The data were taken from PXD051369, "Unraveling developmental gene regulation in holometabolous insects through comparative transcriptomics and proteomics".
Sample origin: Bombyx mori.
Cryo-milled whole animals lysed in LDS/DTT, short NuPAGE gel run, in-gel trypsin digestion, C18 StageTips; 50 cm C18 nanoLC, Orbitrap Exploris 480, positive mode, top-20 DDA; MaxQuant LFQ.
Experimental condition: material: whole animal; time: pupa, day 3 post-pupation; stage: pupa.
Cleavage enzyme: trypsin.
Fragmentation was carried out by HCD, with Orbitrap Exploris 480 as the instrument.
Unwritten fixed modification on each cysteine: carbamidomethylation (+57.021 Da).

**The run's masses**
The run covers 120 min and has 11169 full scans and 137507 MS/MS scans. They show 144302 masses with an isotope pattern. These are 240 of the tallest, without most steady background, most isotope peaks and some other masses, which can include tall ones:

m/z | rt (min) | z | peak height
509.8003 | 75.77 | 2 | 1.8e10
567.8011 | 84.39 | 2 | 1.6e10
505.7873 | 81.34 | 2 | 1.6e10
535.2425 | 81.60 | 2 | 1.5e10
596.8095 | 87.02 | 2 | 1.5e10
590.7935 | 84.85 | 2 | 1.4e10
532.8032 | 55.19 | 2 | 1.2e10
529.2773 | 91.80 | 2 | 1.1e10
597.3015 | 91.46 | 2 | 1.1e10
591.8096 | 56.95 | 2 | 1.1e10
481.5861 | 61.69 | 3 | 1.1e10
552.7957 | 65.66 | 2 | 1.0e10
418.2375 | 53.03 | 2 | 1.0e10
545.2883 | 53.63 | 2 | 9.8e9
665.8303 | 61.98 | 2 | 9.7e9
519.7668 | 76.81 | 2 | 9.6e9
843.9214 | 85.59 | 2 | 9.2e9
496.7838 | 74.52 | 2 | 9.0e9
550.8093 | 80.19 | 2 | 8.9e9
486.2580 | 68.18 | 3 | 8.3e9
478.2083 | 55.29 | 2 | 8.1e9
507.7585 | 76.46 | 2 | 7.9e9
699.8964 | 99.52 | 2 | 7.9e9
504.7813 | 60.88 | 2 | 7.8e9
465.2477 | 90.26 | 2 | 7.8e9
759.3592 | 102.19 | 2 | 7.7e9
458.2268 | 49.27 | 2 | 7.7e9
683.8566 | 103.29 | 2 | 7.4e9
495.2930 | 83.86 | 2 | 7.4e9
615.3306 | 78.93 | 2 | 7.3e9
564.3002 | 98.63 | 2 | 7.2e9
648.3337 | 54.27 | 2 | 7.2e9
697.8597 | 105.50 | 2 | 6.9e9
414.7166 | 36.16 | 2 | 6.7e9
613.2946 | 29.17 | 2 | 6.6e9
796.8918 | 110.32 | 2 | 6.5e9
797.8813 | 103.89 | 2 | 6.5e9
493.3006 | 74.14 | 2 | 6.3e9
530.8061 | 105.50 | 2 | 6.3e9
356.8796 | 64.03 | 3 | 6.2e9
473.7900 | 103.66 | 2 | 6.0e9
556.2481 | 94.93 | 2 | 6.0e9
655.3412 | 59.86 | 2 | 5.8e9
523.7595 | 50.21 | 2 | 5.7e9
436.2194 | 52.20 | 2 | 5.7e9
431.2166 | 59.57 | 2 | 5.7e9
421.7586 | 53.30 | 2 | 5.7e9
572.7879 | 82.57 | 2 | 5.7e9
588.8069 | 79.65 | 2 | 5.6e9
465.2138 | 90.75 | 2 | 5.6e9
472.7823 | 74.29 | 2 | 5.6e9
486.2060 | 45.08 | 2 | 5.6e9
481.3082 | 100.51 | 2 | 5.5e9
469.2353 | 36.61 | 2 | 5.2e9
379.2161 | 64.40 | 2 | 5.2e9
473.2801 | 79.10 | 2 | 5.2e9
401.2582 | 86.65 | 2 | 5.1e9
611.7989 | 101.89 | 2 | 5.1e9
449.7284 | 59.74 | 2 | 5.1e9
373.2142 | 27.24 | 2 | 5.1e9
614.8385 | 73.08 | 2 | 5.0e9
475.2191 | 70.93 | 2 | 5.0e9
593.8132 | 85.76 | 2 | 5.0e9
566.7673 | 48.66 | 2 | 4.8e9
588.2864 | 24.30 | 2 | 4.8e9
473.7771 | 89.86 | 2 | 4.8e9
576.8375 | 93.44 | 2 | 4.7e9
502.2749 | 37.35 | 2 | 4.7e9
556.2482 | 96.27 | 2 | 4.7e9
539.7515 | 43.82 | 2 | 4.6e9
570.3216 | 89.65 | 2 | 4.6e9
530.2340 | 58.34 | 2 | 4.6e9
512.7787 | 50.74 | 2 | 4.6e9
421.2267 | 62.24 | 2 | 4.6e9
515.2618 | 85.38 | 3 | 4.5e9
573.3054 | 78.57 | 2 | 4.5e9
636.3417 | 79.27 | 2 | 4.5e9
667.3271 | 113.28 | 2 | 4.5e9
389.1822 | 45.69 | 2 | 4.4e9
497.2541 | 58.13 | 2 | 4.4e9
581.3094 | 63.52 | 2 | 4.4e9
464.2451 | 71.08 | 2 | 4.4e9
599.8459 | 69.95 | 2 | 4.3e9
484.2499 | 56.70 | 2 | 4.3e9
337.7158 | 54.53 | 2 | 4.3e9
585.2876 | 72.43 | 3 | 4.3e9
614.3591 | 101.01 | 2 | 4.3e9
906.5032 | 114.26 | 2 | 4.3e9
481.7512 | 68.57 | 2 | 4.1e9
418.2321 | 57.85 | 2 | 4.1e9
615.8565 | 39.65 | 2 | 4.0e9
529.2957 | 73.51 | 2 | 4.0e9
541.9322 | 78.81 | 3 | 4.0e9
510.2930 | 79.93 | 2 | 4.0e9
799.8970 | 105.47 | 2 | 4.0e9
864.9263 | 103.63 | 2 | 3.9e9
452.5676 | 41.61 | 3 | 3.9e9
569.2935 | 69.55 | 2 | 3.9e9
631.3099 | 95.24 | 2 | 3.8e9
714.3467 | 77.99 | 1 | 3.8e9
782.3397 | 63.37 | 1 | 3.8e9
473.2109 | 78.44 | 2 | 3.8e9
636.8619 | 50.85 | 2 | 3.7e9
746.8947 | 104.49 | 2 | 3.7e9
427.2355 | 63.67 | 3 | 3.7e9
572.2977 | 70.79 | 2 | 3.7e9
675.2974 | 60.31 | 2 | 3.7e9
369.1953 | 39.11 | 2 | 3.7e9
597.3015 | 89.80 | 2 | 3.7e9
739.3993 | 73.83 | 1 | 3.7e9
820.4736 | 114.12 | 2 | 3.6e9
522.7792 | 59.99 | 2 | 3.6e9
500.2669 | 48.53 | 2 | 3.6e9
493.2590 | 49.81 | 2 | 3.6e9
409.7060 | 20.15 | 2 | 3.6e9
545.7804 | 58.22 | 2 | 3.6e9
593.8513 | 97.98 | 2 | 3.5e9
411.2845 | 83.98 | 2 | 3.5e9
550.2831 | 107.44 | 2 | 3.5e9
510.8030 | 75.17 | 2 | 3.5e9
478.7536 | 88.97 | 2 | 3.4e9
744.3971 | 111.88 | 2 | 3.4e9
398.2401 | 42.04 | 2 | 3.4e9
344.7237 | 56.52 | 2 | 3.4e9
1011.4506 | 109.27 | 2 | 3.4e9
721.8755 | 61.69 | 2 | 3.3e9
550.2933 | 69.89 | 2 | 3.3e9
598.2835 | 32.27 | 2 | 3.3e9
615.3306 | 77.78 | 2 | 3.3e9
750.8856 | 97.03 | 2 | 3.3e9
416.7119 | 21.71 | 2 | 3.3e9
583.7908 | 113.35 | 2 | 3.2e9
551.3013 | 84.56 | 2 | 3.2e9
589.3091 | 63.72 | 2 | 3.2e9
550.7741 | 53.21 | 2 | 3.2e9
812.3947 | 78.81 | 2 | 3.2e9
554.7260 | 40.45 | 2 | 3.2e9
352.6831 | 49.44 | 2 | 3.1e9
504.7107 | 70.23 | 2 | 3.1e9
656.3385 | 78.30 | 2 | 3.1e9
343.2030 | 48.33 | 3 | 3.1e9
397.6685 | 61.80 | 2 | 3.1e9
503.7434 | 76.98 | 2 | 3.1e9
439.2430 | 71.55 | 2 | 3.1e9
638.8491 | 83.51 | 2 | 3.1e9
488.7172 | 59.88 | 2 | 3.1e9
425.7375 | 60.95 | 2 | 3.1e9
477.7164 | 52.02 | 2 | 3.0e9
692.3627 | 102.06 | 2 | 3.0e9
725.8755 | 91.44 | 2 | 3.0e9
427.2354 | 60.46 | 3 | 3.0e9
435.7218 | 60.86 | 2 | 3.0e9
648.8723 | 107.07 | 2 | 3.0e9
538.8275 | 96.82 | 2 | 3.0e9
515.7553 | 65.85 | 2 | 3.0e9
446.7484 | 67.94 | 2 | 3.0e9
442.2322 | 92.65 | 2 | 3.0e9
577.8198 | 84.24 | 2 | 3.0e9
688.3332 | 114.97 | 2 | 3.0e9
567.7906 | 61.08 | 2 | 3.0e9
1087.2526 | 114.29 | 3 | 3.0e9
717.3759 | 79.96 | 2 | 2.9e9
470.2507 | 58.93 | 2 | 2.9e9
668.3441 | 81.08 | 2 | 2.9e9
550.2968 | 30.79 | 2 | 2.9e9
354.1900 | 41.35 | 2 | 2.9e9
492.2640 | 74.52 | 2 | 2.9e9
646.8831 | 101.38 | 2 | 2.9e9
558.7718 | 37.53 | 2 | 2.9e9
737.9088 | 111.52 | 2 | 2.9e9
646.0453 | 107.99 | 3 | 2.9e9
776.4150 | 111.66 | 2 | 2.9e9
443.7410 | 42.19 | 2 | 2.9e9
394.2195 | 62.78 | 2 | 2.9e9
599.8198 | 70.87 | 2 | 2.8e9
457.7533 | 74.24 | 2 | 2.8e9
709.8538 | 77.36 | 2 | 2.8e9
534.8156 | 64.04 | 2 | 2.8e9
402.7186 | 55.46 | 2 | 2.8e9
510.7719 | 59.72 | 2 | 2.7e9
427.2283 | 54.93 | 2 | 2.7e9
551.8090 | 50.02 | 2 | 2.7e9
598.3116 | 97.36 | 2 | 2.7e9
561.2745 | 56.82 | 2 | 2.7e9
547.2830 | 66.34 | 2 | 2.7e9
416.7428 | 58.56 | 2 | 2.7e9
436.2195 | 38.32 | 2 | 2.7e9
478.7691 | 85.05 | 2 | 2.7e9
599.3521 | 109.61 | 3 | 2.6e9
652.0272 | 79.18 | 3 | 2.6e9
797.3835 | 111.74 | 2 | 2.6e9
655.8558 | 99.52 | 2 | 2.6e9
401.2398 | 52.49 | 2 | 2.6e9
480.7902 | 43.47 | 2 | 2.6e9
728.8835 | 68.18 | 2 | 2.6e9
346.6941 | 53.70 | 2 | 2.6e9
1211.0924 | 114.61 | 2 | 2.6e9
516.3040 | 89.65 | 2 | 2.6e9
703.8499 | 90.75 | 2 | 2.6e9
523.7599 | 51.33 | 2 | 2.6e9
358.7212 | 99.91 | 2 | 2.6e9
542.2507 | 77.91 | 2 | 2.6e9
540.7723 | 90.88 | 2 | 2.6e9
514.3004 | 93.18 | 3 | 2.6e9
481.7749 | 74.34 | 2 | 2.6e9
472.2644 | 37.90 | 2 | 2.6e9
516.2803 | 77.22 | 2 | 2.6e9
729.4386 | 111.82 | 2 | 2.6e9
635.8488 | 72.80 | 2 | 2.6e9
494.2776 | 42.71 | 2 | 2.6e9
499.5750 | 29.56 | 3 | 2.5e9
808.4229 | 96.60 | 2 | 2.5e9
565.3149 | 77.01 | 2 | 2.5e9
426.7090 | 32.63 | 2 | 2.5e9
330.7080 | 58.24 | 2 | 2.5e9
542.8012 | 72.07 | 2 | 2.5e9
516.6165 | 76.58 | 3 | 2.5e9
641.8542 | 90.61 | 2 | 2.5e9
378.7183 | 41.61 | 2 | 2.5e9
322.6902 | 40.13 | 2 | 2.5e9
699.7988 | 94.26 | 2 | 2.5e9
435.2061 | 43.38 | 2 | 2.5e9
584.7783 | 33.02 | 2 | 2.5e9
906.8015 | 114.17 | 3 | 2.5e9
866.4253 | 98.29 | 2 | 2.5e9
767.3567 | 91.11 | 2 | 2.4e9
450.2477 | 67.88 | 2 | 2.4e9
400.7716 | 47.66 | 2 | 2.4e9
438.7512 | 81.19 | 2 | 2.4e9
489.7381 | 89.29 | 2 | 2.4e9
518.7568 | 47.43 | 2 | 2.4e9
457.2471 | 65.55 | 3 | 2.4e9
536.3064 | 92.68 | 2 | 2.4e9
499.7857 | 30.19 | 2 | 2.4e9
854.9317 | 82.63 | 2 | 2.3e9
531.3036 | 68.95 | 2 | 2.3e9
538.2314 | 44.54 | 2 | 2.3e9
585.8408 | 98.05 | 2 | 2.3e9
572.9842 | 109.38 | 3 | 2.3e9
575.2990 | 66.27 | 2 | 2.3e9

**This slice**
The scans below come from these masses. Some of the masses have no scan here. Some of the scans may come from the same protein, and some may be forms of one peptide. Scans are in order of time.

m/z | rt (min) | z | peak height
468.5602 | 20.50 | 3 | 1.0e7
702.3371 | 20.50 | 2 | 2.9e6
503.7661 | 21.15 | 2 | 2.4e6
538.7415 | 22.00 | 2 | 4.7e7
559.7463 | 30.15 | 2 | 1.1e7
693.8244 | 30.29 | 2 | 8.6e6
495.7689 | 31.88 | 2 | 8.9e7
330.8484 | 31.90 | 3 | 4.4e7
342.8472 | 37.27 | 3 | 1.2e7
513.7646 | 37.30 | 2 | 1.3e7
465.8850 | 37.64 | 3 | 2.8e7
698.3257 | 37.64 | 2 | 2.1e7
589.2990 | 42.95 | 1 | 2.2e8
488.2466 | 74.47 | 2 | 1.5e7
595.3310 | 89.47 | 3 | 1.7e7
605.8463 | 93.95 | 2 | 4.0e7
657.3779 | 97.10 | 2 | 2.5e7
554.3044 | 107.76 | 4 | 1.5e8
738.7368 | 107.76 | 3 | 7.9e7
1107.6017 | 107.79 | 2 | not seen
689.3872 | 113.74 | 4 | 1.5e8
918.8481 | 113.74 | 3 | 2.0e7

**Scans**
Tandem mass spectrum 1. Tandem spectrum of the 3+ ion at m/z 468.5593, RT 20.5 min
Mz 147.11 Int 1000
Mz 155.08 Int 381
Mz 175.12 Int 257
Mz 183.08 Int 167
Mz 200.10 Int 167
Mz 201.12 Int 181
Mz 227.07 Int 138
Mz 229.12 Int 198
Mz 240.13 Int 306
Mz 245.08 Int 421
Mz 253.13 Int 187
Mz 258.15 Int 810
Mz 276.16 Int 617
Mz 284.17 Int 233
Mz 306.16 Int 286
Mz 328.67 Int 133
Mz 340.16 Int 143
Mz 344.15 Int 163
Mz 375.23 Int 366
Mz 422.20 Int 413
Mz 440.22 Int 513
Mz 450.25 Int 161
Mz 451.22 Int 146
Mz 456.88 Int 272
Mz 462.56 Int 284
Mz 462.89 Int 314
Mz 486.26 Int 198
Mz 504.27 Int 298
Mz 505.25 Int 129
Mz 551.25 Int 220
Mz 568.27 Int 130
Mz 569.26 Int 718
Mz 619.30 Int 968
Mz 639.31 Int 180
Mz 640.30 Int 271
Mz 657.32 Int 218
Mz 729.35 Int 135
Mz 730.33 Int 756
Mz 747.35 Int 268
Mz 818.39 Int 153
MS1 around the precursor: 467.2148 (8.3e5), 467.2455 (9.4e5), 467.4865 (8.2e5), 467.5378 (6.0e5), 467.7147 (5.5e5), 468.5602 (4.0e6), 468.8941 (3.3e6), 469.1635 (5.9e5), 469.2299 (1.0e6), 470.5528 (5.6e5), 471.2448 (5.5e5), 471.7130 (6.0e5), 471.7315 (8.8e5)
Ranking:
- QAKEEAQDEVEK (confidence 99%)
Protein: V-type proton ATPase subunit G (692985, Q2F5J4)
Fragment assignments: 147.11 y1 | 183.08 b2-NH3 | 200.10 b2 | 201.12 internal EV-CO | 227.07 internal DE-H2O | 229.12 internal EV | 245.08 internal DE | 258.15 y2-H2O | 276.16 y2 | 344.15 internal DEV | 375.23 y3 | 440.22 b4-NH3 | 462.56 p-H2O+++ | 462.89 p-NH3+++ | 486.26 y4-H2O | 504.27 y4 | 568.27 b5-H2O | 569.26 b5-NH3 | 619.30 y5 | 639.31 b6-H2O | 640.30 b6-NH3 | 657.32 b6 | 729.35 y6-H2O | 730.33 y6-NH3 | 747.35 y6 | 818.39 y7

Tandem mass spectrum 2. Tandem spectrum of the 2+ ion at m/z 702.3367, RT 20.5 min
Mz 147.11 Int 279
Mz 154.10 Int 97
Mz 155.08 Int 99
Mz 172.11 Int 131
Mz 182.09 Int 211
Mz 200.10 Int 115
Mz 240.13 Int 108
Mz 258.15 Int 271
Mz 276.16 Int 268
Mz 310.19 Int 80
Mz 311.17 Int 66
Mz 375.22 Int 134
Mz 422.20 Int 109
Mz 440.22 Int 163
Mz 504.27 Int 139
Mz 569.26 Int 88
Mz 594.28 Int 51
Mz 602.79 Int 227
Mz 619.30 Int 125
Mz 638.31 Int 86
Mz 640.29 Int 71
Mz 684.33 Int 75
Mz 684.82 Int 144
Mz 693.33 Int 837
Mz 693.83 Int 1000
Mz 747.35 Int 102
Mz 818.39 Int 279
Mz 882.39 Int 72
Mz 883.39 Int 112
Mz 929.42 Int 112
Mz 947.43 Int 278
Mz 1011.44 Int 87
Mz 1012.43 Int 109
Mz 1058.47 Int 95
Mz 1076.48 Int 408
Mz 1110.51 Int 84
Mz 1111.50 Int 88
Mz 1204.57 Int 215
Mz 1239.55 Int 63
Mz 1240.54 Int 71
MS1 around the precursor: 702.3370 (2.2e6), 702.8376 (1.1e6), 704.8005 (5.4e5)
Same neutral mass as scan 1, in a different charge state and at about the same time. Shared peaks include scan 1's b2, y1, y2, y3, y4, y5, y6 and y7.
Ranking:
- QAKEEAQDEVEK (confidence 99%)
Protein: V-type proton ATPase subunit G (692985, Q2F5J4)
Fragment assignments: 147.11 y1 | 172.11 a2 | 182.09 b2-H2O | 200.10 b2 | 258.15 y2-H2O | 276.16 y2 | 310.19 b3-H2O | 311.17 b3-NH3 | 375.22 y3 | 440.22 b4-NH3 | 504.27 y4 | 569.26 b5-NH3 | 594.28 y10-NH3++ | 602.79 y10++ | 619.30 y5 | 638.31 y11++ | 640.29 b6-NH3 | 693.33 p-H2O++ | 693.83 p-NH3++ | 747.35 y6 | 818.39 y7 | 882.39 b8-H2O | 883.39 b8-NH3 | 929.42 y8-H2O | 947.43 y8 | 1011.44 b9-H2O | 1012.43 b9-NH3 | 1058.47 y9-H2O | 1076.48 y9 | 1110.51 b10-H2O | 1111.50 b10-NH3 | 1204.57 y10 | 1239.55 b11-H2O | 1240.54 b11-NH3

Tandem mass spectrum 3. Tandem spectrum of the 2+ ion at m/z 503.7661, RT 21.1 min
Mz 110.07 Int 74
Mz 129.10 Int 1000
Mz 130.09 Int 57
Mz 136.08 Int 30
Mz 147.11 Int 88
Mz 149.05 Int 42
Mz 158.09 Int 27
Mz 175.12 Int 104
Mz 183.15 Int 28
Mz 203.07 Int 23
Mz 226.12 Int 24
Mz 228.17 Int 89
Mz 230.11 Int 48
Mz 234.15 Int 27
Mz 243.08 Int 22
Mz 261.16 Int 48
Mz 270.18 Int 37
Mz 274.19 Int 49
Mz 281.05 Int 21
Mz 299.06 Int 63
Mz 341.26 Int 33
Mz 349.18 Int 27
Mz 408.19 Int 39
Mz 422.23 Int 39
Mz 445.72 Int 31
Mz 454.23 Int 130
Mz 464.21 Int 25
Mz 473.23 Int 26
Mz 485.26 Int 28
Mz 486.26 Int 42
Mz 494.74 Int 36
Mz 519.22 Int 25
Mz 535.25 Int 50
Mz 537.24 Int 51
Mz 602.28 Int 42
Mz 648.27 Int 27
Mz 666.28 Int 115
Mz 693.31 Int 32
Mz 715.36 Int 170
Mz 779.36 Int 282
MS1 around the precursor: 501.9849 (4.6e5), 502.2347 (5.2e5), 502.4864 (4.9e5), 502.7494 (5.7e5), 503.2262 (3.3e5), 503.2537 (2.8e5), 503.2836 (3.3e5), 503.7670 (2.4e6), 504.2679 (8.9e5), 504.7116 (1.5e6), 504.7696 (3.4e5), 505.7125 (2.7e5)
Ranking:
- VKIEEM[Oxidation]NK (confidence 99%)
Protein: V-type proton ATPase subunit G (692985, Q2F5J4)
Fragment assignments: 129.10 y1-H2O | 130.09 y1-NH3 | 147.11 y1 | 228.17 b2 | 261.16 y2 | 341.26 b3 | 408.19 y3 | 422.23 y7-CH4SO++ | 445.72 y7-NH3++ | 454.23 y7++ | 473.23 y4-CH4SO | 519.22 internal IEEM[Oxidation] | 537.24 y4 | 602.28 y5-CH4SO | 648.27 y5-H2O | 666.28 y5 | 715.36 y6-CH4SO | 779.36 y6

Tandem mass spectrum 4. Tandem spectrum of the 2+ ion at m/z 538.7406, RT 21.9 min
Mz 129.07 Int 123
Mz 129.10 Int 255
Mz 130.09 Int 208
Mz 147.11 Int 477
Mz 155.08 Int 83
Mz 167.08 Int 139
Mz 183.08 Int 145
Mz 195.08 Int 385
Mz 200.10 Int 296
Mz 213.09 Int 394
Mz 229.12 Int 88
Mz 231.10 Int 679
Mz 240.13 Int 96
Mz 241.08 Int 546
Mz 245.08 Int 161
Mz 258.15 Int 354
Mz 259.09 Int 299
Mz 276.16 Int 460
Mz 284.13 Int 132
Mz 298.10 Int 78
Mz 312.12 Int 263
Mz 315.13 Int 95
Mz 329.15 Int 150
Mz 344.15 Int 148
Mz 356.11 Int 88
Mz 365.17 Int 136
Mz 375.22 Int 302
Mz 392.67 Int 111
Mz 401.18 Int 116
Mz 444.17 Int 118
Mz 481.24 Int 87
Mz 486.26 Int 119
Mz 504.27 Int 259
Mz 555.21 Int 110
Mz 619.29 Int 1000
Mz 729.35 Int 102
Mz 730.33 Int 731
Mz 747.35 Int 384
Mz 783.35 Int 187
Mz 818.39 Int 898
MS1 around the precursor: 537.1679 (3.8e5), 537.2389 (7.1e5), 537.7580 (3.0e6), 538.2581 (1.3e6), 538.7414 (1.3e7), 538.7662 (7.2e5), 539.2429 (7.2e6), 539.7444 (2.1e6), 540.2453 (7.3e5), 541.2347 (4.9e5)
Against scan 1, the neutral mass is about 327.19 Da lighter. Recurring here: that scan's y1, y2, y3, y4, y5, y6 and y7.
Ranking:
- EEAQDEVEK (confidence 99%)
Protein: V-type proton ATPase subunit G (692985, Q2F5J4)
Fragment assignments: 129.10 y1-H2O | 130.09 y1-NH3 | 147.11 y1 | 200.10 internal AQ | 229.12 internal EV | 231.10 a2 | 241.08 b2-H2O | 245.08 internal DE | 258.15 y2-H2O | 259.09 b2 | 276.16 y2 | 312.12 b3-H2O | 315.13 internal AQD | 329.15 internal EAQ | 344.15 internal DEV | 365.17 y6-H2O++ | 375.22 y3 | 401.18 y7-NH3++ | 444.17 internal EAQD | 486.26 y4-H2O | 504.27 y4 | 555.21 b5-H2O | 619.29 y5 | 729.35 y6-H2O | 730.33 y6-NH3 | 747.35 y6 | 818.39 y7

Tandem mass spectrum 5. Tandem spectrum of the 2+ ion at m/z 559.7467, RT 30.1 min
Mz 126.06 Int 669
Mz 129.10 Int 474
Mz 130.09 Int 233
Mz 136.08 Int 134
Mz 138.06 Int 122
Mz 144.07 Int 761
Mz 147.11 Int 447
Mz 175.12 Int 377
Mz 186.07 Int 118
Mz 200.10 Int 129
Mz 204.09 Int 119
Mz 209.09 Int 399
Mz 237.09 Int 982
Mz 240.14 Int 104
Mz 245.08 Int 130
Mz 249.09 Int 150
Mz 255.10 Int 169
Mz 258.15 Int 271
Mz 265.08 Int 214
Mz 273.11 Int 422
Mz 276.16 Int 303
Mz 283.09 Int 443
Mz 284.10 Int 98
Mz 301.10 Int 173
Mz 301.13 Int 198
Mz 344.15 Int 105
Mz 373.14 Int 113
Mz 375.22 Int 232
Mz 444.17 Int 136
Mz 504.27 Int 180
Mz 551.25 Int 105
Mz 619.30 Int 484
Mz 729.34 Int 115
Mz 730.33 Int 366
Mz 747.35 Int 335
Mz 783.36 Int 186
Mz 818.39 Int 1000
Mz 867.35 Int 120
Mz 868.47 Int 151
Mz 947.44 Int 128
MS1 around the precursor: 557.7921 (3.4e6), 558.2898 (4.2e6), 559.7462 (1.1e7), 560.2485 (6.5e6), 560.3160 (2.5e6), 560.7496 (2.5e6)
Relative to scan 4, this peptide measures about 42.01 Da heavier. The peaks in common include that scan's y1, y2, y3, y4, y5, y6 and y7. Shifted by that mass: scan 4's b2 to 301.10.
Ranking:
- [Acetyl]-EEAQDEVEK (confidence 85%)
Protein: V-type proton ATPase subunit G (692985, Q2F5J4)
Fragment assignments: 129.10 y1-H2O | 130.09 y1-NH3 | 144.07 a1 | 147.11 y1 | 200.10 internal AQ | 245.08 internal DE | 258.15 y2-H2O | 273.11 a2 | 276.16 y2 | 283.09 b2-H2O | 301.10 b2 | 344.15 a3 | 373.14 internal QDE | 375.22 y3 | 444.17 internal EAQD | 504.27 y4 | 619.30 y5 | 729.34 y6-H2O | 730.33 y6-NH3 | 747.35 y6 | 818.39 y7 | 947.44 y8

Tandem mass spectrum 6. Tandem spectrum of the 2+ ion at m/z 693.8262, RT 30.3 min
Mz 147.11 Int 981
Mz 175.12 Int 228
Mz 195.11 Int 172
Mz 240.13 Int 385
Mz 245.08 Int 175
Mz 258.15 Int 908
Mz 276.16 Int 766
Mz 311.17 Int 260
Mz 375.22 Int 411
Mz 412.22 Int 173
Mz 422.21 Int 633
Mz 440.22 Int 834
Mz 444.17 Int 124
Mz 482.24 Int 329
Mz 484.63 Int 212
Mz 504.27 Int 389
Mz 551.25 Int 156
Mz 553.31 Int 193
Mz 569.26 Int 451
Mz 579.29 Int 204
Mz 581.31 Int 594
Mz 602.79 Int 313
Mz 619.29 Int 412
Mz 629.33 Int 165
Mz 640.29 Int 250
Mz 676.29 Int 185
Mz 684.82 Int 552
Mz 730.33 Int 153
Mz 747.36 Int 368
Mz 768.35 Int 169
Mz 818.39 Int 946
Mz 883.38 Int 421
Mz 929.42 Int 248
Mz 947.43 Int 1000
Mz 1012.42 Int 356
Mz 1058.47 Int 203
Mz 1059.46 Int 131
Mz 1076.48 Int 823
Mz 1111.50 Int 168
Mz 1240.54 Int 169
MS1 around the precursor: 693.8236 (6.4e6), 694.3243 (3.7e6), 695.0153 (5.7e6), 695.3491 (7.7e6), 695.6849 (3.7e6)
Compared with scan 1, the neutral mass is about 17.02 Da lighter. The peaks in common include that scan's y1, y2, y3, y4, y5, y6 and y7. Moved by the same mass: scan 1's b6 to 640.29.
Ranking:
- [Gln->pyro-Glu]-QAKEEAQDEVEK (confidence 99%)
Protein: V-type proton ATPase subunit G (692985, Q2F5J4)
Fragment assignments: 147.11 y1 | 245.08 internal DE | 258.15 y2-H2O | 276.16 y2 | 311.17 b3 | 375.22 y3 | 412.22 a4 | 422.21 b4-H2O | 440.22 b4 | 504.27 y4 | 551.25 b5-H2O | 569.26 b5 | 602.79 y10++ | 619.29 y5 | 640.29 b6 | 684.82 p-H2O++ | 730.33 y6-NH3 | 747.36 y6 | 768.35 b7 | 818.39 y7 | 883.38 b8 | 929.42 y8-H2O | 947.43 y8 | 1012.42 b9 | 1058.47 y9-H2O | 1059.46 y9-NH3 | 1076.48 y9 | 1111.50 b10 | 1240.54 b11

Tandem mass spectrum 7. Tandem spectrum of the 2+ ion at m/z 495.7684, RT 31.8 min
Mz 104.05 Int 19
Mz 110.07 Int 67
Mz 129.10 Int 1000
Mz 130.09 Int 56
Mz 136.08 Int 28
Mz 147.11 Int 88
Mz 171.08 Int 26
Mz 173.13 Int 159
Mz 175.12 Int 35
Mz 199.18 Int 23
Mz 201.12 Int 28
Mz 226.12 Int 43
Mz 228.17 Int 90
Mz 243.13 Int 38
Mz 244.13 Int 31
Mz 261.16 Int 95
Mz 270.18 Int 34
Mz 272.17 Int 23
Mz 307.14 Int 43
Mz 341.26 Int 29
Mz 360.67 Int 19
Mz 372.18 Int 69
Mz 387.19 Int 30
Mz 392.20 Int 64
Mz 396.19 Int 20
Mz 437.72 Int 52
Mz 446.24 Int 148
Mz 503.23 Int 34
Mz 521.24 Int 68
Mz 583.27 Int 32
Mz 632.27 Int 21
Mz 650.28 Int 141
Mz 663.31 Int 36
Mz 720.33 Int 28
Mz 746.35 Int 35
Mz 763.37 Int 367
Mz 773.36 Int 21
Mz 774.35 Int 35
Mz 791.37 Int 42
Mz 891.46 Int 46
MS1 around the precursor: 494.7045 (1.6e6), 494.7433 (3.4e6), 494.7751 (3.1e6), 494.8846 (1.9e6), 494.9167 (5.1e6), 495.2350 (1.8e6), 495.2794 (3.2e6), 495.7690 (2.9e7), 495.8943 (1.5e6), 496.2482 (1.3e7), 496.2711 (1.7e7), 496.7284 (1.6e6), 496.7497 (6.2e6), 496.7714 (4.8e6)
Compared with scan 3, this peptide measures about 16.00 Da lighter. Shared peaks include scan 3's b2, b3, y1 and y2. Shifted by that mass, divided by the ion's charge: that scan's y3 to 392.20, y4 to 521.24, y5 to 650.28, y6 to 763.37, y7++ to 446.24.
Ranking:
- VKIEEMNK (confidence 99%)
Protein: V-type proton ATPase subunit G (692985, Q2F5J4)
Fragment assignments: 104.05 imm(M) | 129.10 y1-H2O | 130.09 y1-NH3 | 147.11 y1 | 228.17 b2 | 243.13 internal IE | 244.13 y2-NH3 | 261.16 y2 | 341.26 b3 | 372.18 internal IEE | 392.20 y3 | 437.72 y7-NH3++ | 446.24 y7++ | 503.23 y4-H2O | 521.24 y4 | 632.27 y5-H2O | 650.28 y5 | 746.35 y6-NH3 | 763.37 y6 | 891.46 y7

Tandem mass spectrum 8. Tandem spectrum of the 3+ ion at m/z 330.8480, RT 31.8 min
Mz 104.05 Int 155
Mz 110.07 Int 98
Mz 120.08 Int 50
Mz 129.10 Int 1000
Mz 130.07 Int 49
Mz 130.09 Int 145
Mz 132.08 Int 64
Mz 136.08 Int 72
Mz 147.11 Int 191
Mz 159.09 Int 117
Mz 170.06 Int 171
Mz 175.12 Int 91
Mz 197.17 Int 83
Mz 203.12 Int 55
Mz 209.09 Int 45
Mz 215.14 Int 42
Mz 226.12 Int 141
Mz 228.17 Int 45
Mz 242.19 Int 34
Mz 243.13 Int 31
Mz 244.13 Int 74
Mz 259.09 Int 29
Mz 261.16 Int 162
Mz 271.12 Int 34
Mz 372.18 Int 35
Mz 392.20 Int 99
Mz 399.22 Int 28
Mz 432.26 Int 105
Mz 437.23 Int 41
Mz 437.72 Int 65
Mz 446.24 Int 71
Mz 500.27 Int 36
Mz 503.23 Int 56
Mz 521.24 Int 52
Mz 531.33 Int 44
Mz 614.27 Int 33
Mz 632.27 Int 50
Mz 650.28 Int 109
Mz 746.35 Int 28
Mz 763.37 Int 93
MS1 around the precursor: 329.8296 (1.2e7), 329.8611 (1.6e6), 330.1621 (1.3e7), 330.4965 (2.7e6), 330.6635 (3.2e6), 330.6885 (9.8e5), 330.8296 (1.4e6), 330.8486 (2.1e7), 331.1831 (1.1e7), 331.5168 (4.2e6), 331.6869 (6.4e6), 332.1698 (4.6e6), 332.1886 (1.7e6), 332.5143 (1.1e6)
The same neutral mass as scan 7, in a different charge state and at about the same time. The peaks in common include scan 7's b2, y1, y2, y3, y4, y5, y6 and y7++.
Ranking:
- VKIEEMNK (confidence 99%)
Protein: V-type proton ATPase subunit G (692985, Q2F5J4)
Fragment assignments: 104.05 imm(M) | 129.10 y1-H2O | 130.09 y1-NH3 | 147.11 y1 | 228.17 b2 | 244.13 y2-NH3 | 261.16 y2 | 372.18 internal IEE | 392.20 y3 | 437.23 y7-H2O++ | 437.72 y7-NH3++ | 446.24 y7++ | 500.27 internal KIEE | 503.23 y4-H2O | 521.24 y4 | 632.27 y5-H2O | 650.28 y5 | 746.35 y6-NH3 | 763.37 y6

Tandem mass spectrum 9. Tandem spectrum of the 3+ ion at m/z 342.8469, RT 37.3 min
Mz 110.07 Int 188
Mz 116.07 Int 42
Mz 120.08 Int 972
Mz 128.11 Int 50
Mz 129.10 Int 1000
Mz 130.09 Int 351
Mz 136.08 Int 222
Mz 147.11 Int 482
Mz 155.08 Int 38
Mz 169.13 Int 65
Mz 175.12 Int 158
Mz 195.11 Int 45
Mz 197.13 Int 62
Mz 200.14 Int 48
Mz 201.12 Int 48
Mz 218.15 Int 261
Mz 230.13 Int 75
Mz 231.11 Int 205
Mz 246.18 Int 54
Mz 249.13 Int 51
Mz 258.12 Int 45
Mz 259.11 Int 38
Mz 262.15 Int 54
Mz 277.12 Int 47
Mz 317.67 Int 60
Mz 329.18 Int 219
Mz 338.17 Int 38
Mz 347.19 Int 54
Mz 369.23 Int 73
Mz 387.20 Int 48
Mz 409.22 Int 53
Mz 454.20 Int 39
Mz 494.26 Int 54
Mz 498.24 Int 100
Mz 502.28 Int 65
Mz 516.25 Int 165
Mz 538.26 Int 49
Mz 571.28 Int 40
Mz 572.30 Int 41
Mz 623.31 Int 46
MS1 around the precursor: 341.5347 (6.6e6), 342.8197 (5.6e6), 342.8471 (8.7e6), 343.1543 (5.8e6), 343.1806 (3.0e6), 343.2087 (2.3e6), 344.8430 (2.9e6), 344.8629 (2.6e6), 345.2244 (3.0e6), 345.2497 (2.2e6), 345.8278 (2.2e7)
Ranking:
- QFKEFEAK (confidence 99%)
Protein: V-type proton ATPase subunit G (692985, Q2F5J4)
Fragment assignments: 120.08 imm(F) | 129.10 y1-H2O | 130.09 y1-NH3 | 147.11 y1 | 200.14 y2-H2O | 201.12 y2-NH3 | 218.15 y2 | 249.13 internal EF-CO | 258.12 b2-H2O | 259.11 b2-NH3 | 277.12 internal EF | 329.18 y3-H2O | 347.19 y3 | 387.20 b3-NH3 | 494.26 y4 | 516.25 b4-NH3 | 623.31 y5

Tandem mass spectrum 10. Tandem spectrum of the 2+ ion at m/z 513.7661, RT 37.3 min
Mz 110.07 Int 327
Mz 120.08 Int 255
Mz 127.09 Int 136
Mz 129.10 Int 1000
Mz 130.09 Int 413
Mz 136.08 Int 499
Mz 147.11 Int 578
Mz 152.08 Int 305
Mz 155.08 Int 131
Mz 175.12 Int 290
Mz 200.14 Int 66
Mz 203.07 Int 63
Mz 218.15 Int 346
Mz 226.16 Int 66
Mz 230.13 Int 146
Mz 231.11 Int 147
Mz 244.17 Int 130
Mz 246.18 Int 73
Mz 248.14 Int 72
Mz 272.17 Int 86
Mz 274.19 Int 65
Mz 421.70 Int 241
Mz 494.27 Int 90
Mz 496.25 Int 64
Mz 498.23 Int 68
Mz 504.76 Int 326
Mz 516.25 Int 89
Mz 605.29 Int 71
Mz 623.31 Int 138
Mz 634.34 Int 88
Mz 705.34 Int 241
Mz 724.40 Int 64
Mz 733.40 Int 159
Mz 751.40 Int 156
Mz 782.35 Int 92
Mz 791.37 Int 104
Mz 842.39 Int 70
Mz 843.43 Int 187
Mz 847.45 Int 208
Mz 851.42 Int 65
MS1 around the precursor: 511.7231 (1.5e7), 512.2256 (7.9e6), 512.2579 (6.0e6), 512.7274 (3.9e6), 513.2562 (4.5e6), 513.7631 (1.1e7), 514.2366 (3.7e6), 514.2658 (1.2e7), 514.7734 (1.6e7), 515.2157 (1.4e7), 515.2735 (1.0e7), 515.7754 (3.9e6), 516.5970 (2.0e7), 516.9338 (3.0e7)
Same neutral mass as scan 9, in a different charge state and at about the same time. The peaks in common include that scan's y1, y2, y4 and y5.
Ranking:
- QFKEFEAK (confidence 99%)
Protein: V-type proton ATPase subunit G (692985, Q2F5J4)
Fragment assignments: 120.08 imm(F) | 129.10 y1-H2O | 130.09 y1-NH3 | 147.11 y1 | 200.14 y2-H2O | 218.15 y2 | 248.14 a2 | 494.27 y4 | 504.76 p-H2O++ | 516.25 b4-NH3 | 605.29 y5-H2O | 623.31 y5 | 751.40 y6 | 791.37 b6-H2O

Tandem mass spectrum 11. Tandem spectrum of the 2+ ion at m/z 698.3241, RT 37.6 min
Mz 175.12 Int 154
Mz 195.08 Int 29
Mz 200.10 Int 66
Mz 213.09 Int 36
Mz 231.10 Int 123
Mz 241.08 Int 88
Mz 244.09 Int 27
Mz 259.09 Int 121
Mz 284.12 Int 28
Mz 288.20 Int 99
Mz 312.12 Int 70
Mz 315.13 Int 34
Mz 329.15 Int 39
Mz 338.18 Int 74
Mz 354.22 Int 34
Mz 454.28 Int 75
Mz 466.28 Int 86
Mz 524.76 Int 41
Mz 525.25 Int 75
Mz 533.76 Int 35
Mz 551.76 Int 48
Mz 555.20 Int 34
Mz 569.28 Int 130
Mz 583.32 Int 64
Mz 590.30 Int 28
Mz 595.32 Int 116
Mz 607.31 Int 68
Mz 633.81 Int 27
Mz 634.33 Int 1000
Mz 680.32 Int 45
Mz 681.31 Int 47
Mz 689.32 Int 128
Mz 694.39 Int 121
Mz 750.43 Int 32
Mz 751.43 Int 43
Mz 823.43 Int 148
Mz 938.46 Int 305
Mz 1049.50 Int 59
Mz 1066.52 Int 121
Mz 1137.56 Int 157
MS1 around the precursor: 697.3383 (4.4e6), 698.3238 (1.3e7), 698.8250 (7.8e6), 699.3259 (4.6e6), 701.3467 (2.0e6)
Against scan 4, this peptide measures about 319.17 Da heavier. The peaks in common include that scan's b2. Moved by the same mass: that scan's y1 to 466.28 (y3 here), y2 to 595.32 (y4 here), y3 to 694.39 (y5 here), y4 to 823.43 (y6 here), y5 to 938.46 (y7 here).
Ranking:
- EEAQDEVEKYR (confidence 99%)
Protein: V-type proton ATPase subunit G (692985, Q2F5J4)
Fragment assignments: 175.12 y1 | 200.10 internal AQ | 231.10 a2 | 241.08 b2-H2O | 244.09 internal QD | 259.09 b2 | 312.12 b3-H2O | 315.13 internal AQD | 329.15 internal EAQ | 338.18 y2 | 466.28 y3 | 524.76 y8-H2O++ | 525.25 y8-NH3++ | 533.76 y8++ | 555.20 b5-H2O | 569.28 y9++ | 595.32 y4 | 633.81 y10++ | 689.32 p-H2O++ | 694.39 y5 | 823.43 y6 | 938.46 y7 | 1049.50 y8-NH3 | 1066.52 y8 | 1137.56 y9

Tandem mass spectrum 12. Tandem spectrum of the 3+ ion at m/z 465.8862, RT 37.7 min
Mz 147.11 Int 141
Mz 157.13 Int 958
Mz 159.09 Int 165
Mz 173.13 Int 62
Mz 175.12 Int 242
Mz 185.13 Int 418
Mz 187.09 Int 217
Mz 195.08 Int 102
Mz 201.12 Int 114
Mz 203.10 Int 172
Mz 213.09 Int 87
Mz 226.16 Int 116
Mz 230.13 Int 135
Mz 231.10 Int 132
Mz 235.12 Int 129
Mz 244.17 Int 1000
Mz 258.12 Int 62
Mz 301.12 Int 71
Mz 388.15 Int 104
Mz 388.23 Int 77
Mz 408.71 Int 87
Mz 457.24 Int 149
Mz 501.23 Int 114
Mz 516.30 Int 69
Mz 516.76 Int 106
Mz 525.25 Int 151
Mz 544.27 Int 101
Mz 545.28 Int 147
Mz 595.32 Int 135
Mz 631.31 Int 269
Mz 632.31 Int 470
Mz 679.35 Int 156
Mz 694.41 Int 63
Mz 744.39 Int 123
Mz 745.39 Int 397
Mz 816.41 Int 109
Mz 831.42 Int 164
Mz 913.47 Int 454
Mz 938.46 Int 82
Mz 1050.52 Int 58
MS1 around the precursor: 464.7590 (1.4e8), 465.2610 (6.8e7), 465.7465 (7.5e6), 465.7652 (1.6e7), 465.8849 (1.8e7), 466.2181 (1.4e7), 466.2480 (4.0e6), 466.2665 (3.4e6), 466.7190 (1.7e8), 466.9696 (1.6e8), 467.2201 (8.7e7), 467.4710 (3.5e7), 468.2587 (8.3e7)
Same neutral mass as scan 11, in a different charge state and at about the same time. The peaks in common include scan 11's y1, y4 and y7.
Ranking:
- EEAQDEVEKYR (confidence 90%)
Protein: V-type proton ATPase subunit G (692985, Q2F5J4)
Fragment assignments: 175.12 y1 | 231.10 a2 | 525.25 y8-NH3++ | 595.32 y4 | 938.46 y7
Another precursor seems to contribute: AWTENPDHPHYQAAAR (4+, m/z 466.72): 258.12 b2 | 388.23 y4 | 679.35 y6 | 816.41 y7 | 913.47 y8 | 1050.52 y9

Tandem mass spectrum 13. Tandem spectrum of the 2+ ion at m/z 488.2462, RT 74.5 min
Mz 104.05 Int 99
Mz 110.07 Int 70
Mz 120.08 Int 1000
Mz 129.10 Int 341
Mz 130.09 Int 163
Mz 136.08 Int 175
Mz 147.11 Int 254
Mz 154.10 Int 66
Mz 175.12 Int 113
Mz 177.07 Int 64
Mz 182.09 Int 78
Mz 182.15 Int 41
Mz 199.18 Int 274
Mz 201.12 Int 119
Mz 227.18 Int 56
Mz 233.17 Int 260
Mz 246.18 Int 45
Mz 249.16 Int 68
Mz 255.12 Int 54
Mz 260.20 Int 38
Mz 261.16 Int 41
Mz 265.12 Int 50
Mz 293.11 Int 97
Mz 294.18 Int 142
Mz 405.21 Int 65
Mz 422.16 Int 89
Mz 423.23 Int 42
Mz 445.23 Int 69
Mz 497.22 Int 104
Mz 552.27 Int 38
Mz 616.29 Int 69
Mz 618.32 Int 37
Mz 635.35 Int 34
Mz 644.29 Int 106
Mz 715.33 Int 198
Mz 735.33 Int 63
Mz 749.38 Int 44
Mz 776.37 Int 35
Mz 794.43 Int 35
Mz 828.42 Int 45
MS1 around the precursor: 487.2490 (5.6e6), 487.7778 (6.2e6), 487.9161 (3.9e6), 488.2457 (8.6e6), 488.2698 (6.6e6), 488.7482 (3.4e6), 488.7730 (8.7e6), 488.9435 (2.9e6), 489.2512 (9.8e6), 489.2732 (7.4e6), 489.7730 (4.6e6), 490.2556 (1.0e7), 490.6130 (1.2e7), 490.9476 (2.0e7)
Ranking:
- FLYEEFK (confidence 99%)
Protein: Steroidogenic acute regulatory protein-like (A0A8R1XEG7)
Fragment assignments: 120.08 imm(F) | 129.10 y1-H2O | 130.09 y1-NH3 | 136.08 imm(Y) | 147.11 y1 | 233.17 a2 | 261.16 b2 | 265.12 internal YE-CO | 293.11 internal YE | 294.18 y2 | 405.21 y3-H2O | 422.16 internal YEE | 423.23 y3 | 552.27 y4 | 715.33 y5 | 828.42 y6

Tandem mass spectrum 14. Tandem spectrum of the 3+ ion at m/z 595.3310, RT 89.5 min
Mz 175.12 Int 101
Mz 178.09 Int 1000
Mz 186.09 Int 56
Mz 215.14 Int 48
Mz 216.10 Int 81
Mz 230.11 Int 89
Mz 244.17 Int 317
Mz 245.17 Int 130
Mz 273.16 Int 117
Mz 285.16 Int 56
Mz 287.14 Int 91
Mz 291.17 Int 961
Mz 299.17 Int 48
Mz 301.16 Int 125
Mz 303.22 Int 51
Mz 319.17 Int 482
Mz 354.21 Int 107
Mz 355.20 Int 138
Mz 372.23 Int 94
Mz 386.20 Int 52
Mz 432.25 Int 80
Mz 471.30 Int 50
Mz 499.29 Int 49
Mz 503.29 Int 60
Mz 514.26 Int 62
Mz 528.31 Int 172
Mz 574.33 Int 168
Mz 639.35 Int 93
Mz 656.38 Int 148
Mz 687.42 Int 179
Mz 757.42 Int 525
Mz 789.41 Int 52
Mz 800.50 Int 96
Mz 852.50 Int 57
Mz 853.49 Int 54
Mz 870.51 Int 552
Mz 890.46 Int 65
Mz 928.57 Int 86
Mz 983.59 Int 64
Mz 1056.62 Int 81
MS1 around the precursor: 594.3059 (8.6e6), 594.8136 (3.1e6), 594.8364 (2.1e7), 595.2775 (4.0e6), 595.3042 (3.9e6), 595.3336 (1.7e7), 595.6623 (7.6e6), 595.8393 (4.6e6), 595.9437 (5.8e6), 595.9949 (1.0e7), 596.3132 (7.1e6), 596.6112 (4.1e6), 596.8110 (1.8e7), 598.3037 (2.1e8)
Ranking:
- [Acetyl]-ASQTQGIQQLLAAEKR (confidence 90%)
Protein: V-type proton ATPase subunit G (692985, Q2F5J4)
Fragment assignments: 175.12 y1 | 303.22 y2 | 503.29 y4 | 574.33 y5 | 687.42 y6 | 800.50 y7 | 928.57 y8 | 1056.62 y9

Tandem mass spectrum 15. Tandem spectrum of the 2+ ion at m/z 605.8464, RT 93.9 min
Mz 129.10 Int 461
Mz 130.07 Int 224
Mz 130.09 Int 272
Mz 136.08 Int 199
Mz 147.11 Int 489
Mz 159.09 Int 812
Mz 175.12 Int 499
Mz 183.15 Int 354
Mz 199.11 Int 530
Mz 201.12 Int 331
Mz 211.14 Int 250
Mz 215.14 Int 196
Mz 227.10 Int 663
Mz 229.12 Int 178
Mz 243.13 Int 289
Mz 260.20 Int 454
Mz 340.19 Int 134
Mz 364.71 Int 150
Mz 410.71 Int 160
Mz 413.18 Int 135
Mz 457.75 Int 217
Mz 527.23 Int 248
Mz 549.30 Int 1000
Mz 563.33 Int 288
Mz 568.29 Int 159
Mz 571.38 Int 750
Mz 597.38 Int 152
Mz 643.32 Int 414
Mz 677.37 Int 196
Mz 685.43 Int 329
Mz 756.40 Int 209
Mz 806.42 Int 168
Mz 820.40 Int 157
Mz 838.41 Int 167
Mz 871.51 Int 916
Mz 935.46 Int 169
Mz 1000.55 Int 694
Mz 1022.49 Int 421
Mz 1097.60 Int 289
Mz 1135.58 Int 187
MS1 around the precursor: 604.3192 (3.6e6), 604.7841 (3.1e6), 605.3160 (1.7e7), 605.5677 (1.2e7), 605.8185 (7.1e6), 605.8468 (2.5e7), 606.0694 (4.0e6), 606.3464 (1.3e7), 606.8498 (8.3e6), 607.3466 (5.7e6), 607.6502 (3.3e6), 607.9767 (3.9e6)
Ranking:
- LPEWNPTILK (confidence 99%)
Protein: Steroidogenic acute regulatory protein-like (A0A8R1XEG7)
Fragment assignments: 129.10 y1-H2O | 130.09 y1-NH3 | 147.11 y1 | 159.09 imm(W) | 183.15 a2 | 199.11 internal PT | 211.14 b2 | 215.14 internal TI | 227.10 internal PE | 260.20 y2 | 340.19 b3 | 413.18 internal PEW | 527.23 internal PEWN | 549.30 y9++ | 571.38 y5 | 685.43 y6 | 820.40 b7-H2O | 838.41 b7 | 871.51 y7 | 1000.55 y8 | 1097.60 y9

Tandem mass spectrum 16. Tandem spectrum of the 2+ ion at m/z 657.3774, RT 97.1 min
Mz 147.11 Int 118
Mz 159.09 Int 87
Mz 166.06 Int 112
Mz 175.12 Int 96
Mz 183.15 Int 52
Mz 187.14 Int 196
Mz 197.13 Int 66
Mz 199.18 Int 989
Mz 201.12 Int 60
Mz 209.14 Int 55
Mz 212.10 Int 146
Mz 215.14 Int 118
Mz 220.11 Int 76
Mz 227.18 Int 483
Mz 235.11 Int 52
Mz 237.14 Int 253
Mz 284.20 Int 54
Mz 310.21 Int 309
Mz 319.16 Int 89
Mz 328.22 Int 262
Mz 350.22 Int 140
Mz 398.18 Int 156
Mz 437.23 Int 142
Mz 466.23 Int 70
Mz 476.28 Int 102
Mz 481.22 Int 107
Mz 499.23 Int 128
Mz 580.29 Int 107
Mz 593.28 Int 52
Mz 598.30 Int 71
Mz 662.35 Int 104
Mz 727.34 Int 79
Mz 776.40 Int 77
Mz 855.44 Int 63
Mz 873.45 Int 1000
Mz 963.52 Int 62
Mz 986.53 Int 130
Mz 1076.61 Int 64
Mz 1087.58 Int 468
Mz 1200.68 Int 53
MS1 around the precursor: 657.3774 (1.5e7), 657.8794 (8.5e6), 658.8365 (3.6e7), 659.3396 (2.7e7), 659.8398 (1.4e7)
Ranking:
- IITLPNWTVEK (confidence 99%)
Protein: Steroidogenic acute regulatory protein-like (A0A8R1XEG7)
Fragment assignments: 147.11 y1 | 159.09 imm(W) | 187.14 internal IT-CO | 197.13 internal IT-H2O | 199.18 a2 | 201.12 internal TV | 212.10 internal PN | 215.14 internal IT | 227.18 b2 | 310.21 b3-H2O | 328.22 b3 | 398.18 internal PNW | 437.23 y7++ | 476.28 y4 | 499.23 internal PNWT | 598.30 internal PNWTV | 662.35 y5 | 727.34 internal PNWTVE | 776.40 y6 | 855.44 y7-H2O | 873.45 y7 | 986.53 y8 | 1087.58 y9

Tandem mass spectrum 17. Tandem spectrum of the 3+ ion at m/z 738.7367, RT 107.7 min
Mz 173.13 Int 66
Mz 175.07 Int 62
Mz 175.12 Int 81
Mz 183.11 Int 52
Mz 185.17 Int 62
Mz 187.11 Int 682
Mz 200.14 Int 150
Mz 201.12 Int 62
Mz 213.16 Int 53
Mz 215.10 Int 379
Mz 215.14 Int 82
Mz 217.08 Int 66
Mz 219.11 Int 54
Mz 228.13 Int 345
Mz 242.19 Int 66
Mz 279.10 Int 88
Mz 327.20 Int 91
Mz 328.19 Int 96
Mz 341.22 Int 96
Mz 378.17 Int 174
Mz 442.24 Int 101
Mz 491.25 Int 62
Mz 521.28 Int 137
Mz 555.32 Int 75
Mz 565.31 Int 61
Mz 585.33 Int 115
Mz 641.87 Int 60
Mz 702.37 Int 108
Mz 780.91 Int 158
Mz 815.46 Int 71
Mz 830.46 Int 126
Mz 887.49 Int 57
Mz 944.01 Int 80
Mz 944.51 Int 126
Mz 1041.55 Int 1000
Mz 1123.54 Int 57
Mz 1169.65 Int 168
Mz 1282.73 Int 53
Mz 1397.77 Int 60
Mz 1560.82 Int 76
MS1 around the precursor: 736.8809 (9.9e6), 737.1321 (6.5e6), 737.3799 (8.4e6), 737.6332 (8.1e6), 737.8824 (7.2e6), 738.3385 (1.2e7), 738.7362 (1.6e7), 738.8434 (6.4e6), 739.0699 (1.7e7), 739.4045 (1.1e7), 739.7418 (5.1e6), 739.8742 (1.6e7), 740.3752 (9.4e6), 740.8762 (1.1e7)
Ranking:
- DVLNLVYDIKPELHINYR (confidence 99%)
Protein: V-type proton ATPase subunit G (692985, Q2F5J4)
Fragment assignments: 175.12 y1 | 185.17 internal VL-CO | 187.11 a2 | 200.14 internal LN-CO | 213.16 internal VL | 215.10 b2 | 228.13 internal LN | 242.19 internal IK | 279.10 internal YD | 327.20 internal VLN | 328.19 b3 | 341.22 internal LNL | 378.17 internal VYD | 442.24 b4 | 491.25 internal LVYD | 521.28 y8++ | 555.32 b5 | 565.31 y4 | 585.33 y9++ | 641.87 y10++ | 702.37 y5 | 780.91 y12++ | 815.46 y6 | 830.46 y13++ | 944.01 y15++ | 944.51 y15++ isotope | 1041.55 y8 | 1169.65 y9 | 1282.73 y10 | 1397.77 y11 | 1560.82 y12

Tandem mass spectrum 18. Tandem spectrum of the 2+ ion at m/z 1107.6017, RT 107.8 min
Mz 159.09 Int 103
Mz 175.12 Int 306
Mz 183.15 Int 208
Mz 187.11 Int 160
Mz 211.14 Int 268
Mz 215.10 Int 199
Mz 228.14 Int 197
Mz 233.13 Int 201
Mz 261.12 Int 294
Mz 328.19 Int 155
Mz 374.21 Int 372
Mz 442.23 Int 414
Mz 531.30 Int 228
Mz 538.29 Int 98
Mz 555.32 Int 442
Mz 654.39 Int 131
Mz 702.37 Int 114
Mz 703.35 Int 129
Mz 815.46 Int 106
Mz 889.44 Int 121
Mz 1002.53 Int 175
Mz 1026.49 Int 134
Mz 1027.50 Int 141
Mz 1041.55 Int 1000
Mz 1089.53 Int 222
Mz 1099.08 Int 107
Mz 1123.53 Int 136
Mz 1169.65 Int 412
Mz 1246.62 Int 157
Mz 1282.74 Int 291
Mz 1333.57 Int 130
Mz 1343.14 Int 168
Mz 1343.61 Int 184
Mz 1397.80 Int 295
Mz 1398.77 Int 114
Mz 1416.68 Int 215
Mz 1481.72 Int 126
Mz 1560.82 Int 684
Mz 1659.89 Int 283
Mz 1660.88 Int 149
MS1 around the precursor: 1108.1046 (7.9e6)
The same neutral mass as scan 17, in a different charge state and at about the same time. Shared peaks include that scan's b5, y1, y5, y6, y8, y9, y10 and y12.
Ranking:
- DVLNLVYDIKPELHINYR (confidence 99%)
Protein: V-type proton ATPase subunit G (692985, Q2F5J4)
Fragment assignments: 175.12 y1 | 187.11 a2 | 215.10 b2 | 228.14 internal LN | 328.19 b3 | 442.23 b4 | 538.29 b5-NH3 | 555.32 b5 | 654.39 b6 | 702.37 y5 | 815.46 y6 | 1041.55 y8 | 1099.08 p-NH3++ | 1169.65 y9 | 1282.74 y10 | 1560.82 y12 | 1659.89 y13

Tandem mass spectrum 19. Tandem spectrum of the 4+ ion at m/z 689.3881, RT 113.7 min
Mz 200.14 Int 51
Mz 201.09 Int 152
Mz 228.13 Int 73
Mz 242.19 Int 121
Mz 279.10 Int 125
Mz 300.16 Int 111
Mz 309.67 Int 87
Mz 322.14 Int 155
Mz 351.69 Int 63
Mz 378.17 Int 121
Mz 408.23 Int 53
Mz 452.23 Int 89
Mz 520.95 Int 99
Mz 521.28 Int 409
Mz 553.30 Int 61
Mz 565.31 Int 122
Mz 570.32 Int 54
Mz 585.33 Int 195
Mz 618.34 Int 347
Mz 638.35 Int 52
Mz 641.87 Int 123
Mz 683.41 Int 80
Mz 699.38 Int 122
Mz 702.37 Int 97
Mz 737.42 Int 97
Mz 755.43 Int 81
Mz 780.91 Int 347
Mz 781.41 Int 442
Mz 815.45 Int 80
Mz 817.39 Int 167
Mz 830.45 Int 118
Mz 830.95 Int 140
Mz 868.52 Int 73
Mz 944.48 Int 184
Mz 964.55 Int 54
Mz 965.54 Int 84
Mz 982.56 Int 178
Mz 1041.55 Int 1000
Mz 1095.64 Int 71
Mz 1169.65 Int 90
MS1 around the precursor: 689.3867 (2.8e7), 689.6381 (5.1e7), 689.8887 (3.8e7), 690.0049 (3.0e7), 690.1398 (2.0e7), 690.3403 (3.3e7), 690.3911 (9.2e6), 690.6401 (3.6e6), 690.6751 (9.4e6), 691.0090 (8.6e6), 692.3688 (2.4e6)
Against scan 18, this peptide measures about 540.33 Da heavier. Shared peaks include scan 18's y5, y6, y8 and y9. Shifted by that mass: scan 18's b2 to 755.43 (b7 here), b3 to 868.52 (b8 here), b4 to 982.56 (b9 here), b5 to 1095.64 (b10 here).
Ranking:
- EAVIKDVLNLVYDIKPELHINYR (confidence 99%)
Protein: V-type proton ATPase subunit G (692985, Q2F5J4)
Fragment assignments: 200.14 internal LN-CO | 201.09 b2 | 228.13 internal LN | 242.19 internal IK | 279.10 internal YD | 300.16 b3 | 351.69 y5++ | 378.17 internal VYD | 408.23 y6++ | 452.23 y3 | 520.95 y12+++ | 521.28 y8++ | 565.31 y4 | 585.33 y9++ | 638.35 b6-H2O | 641.87 y10++ | 699.38 y11++ | 702.37 y5 | 737.42 b7-H2O | 755.43 b7 | 780.91 y12++ | 781.41 y12++ isotope | 815.45 y6 | 830.45 y13++ | 830.95 y13++ isotope | 868.52 b8 | 964.55 b9-H2O | 965.54 b9-NH3 | 982.56 b9 | 1041.55 y8 | 1095.64 b10 | 1169.65 y9

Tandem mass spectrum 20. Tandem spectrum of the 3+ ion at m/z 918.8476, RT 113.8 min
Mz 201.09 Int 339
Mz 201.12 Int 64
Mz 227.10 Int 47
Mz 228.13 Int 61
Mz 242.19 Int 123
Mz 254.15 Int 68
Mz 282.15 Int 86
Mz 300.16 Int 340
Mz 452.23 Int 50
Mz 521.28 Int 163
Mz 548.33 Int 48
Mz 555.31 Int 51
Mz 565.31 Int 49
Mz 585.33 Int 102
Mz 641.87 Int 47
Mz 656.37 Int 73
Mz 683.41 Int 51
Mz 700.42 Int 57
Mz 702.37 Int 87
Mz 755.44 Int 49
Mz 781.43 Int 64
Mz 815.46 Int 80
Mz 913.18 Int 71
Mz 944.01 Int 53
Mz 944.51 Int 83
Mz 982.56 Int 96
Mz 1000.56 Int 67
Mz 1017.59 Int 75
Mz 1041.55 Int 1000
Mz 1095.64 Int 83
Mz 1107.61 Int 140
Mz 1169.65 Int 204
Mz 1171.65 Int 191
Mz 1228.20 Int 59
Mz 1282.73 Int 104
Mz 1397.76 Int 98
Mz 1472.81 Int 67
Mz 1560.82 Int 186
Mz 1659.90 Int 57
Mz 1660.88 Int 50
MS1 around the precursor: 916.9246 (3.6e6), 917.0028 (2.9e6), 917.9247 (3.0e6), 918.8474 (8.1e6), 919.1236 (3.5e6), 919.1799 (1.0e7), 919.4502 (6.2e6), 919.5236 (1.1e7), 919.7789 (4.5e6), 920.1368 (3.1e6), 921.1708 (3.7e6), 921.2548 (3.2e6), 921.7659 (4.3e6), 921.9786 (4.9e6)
The same neutral mass as scan 19, in a different charge state and at about the same time. The peaks in common include scan 19's y4, y5, y6, y8, y8++, y9, y9++ and y10++.
Ranking:
- EAVIKDVLNLVYDIKPELHINYR (confidence 99%)
Protein: V-type proton ATPase subunit G (692985, Q2F5J4)
Fragment assignments: 201.09 b2 | 227.10 internal PE | 228.13 internal LN | 242.19 internal IK | 282.15 b3-H2O | 300.16 b3 | 452.23 y3 | 521.28 y8++ | 548.33 b10++ | 565.31 y4 | 585.33 y9++ | 641.87 y10++ | 656.37 b6 | 702.37 y5 | 755.44 b7 | 815.46 y6 | 913.18 p-NH3+++ | 944.01 y15++ | 944.51 y7 | 982.56 b9 | 1000.56 y16++ | 1041.55 y8 | 1095.64 b10 | 1107.61 y18++ | 1169.65 y9 | 1171.65 y19++ | 1228.20 y20++ | 1282.73 y10 | 1397.76 y11 | 1472.81 b13 | 1560.82 y12 | 1659.90 y13

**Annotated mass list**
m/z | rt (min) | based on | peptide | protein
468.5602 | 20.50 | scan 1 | QAKEEAQDEVEK | V-type proton ATPase subunit G (Q2F5J4)
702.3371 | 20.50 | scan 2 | QAKEEAQDEVEK | V-type proton ATPase subunit G (Q2F5J4)
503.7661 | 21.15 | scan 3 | VKIEEM[Oxidation]NK | V-type proton ATPase subunit G (Q2F5J4)
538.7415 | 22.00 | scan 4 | EEAQDEVEK | V-type proton ATPase subunit G (Q2F5J4)
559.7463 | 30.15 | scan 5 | [Acetyl]-EEAQDEVEK | V-type proton ATPase subunit G (Q2F5J4)
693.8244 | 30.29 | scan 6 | [Gln->pyro-Glu]-QAKEEAQDEVEK | V-type proton ATPase subunit G (Q2F5J4)
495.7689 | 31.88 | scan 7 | VKIEEMNK | V-type proton ATPase subunit G (Q2F5J4)
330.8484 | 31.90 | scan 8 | VKIEEMNK | V-type proton ATPase subunit G (Q2F5J4)
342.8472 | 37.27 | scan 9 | QFKEFEAK | V-type proton ATPase subunit G (Q2F5J4)
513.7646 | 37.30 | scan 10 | QFKEFEAK | V-type proton ATPase subunit G (Q2F5J4)
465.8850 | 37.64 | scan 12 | EEAQDEVEKYR | V-type proton ATPase subunit G (Q2F5J4)
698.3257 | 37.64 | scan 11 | EEAQDEVEKYR | V-type proton ATPase subunit G (Q2F5J4)
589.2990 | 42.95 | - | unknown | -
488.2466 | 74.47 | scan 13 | FLYEEFK | Steroidogenic acute regulatory protein-like (A0A8R1XEG7)
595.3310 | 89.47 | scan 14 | [Acetyl]-ASQTQGIQQLLAAEKR | V-type proton ATPase subunit G (Q2F5J4)
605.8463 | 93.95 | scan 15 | LPEWNPTILK | Steroidogenic acute regulatory protein-like (A0A8R1XEG7)
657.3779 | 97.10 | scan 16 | IITLPNWTVEK | Steroidogenic acute regulatory protein-like (A0A8R1XEG7)
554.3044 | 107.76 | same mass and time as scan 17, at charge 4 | DVLNLVYDIKPELHINYR | V-type proton ATPase subunit G (Q2F5J4)
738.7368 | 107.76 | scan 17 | DVLNLVYDIKPELHINYR | V-type proton ATPase subunit G (Q2F5J4)
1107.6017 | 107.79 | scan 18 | DVLNLVYDIKPELHINYR | V-type proton ATPase subunit G (Q2F5J4)
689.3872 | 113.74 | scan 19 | EAVIKDVLNLVYDIKPELHINYR | V-type proton ATPase subunit G (Q2F5J4)
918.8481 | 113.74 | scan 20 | EAVIKDVLNLVYDIKPELHINYR | V-type proton ATPase subunit G (Q2F5J4)

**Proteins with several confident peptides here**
- Scans 1, 2, 3, 4, 5, 6, 7, 8, 9, 10, 11, 12, 14, 17, 18, 19 and 20: 8 peptides of V-type proton ATPase subunit G (692985, Q2F5J4). These scans cover residues 2-17, 35-48, 54-61, 79-86 and 93-115 of its 117 residues.
- Scans 13, 15 and 16: 3 peptides of Steroidogenic acute regulatory protein-like (A0A8R1XEG7). These scans cover residues 265-275, 308-314 and 320-329 of its 476 residues.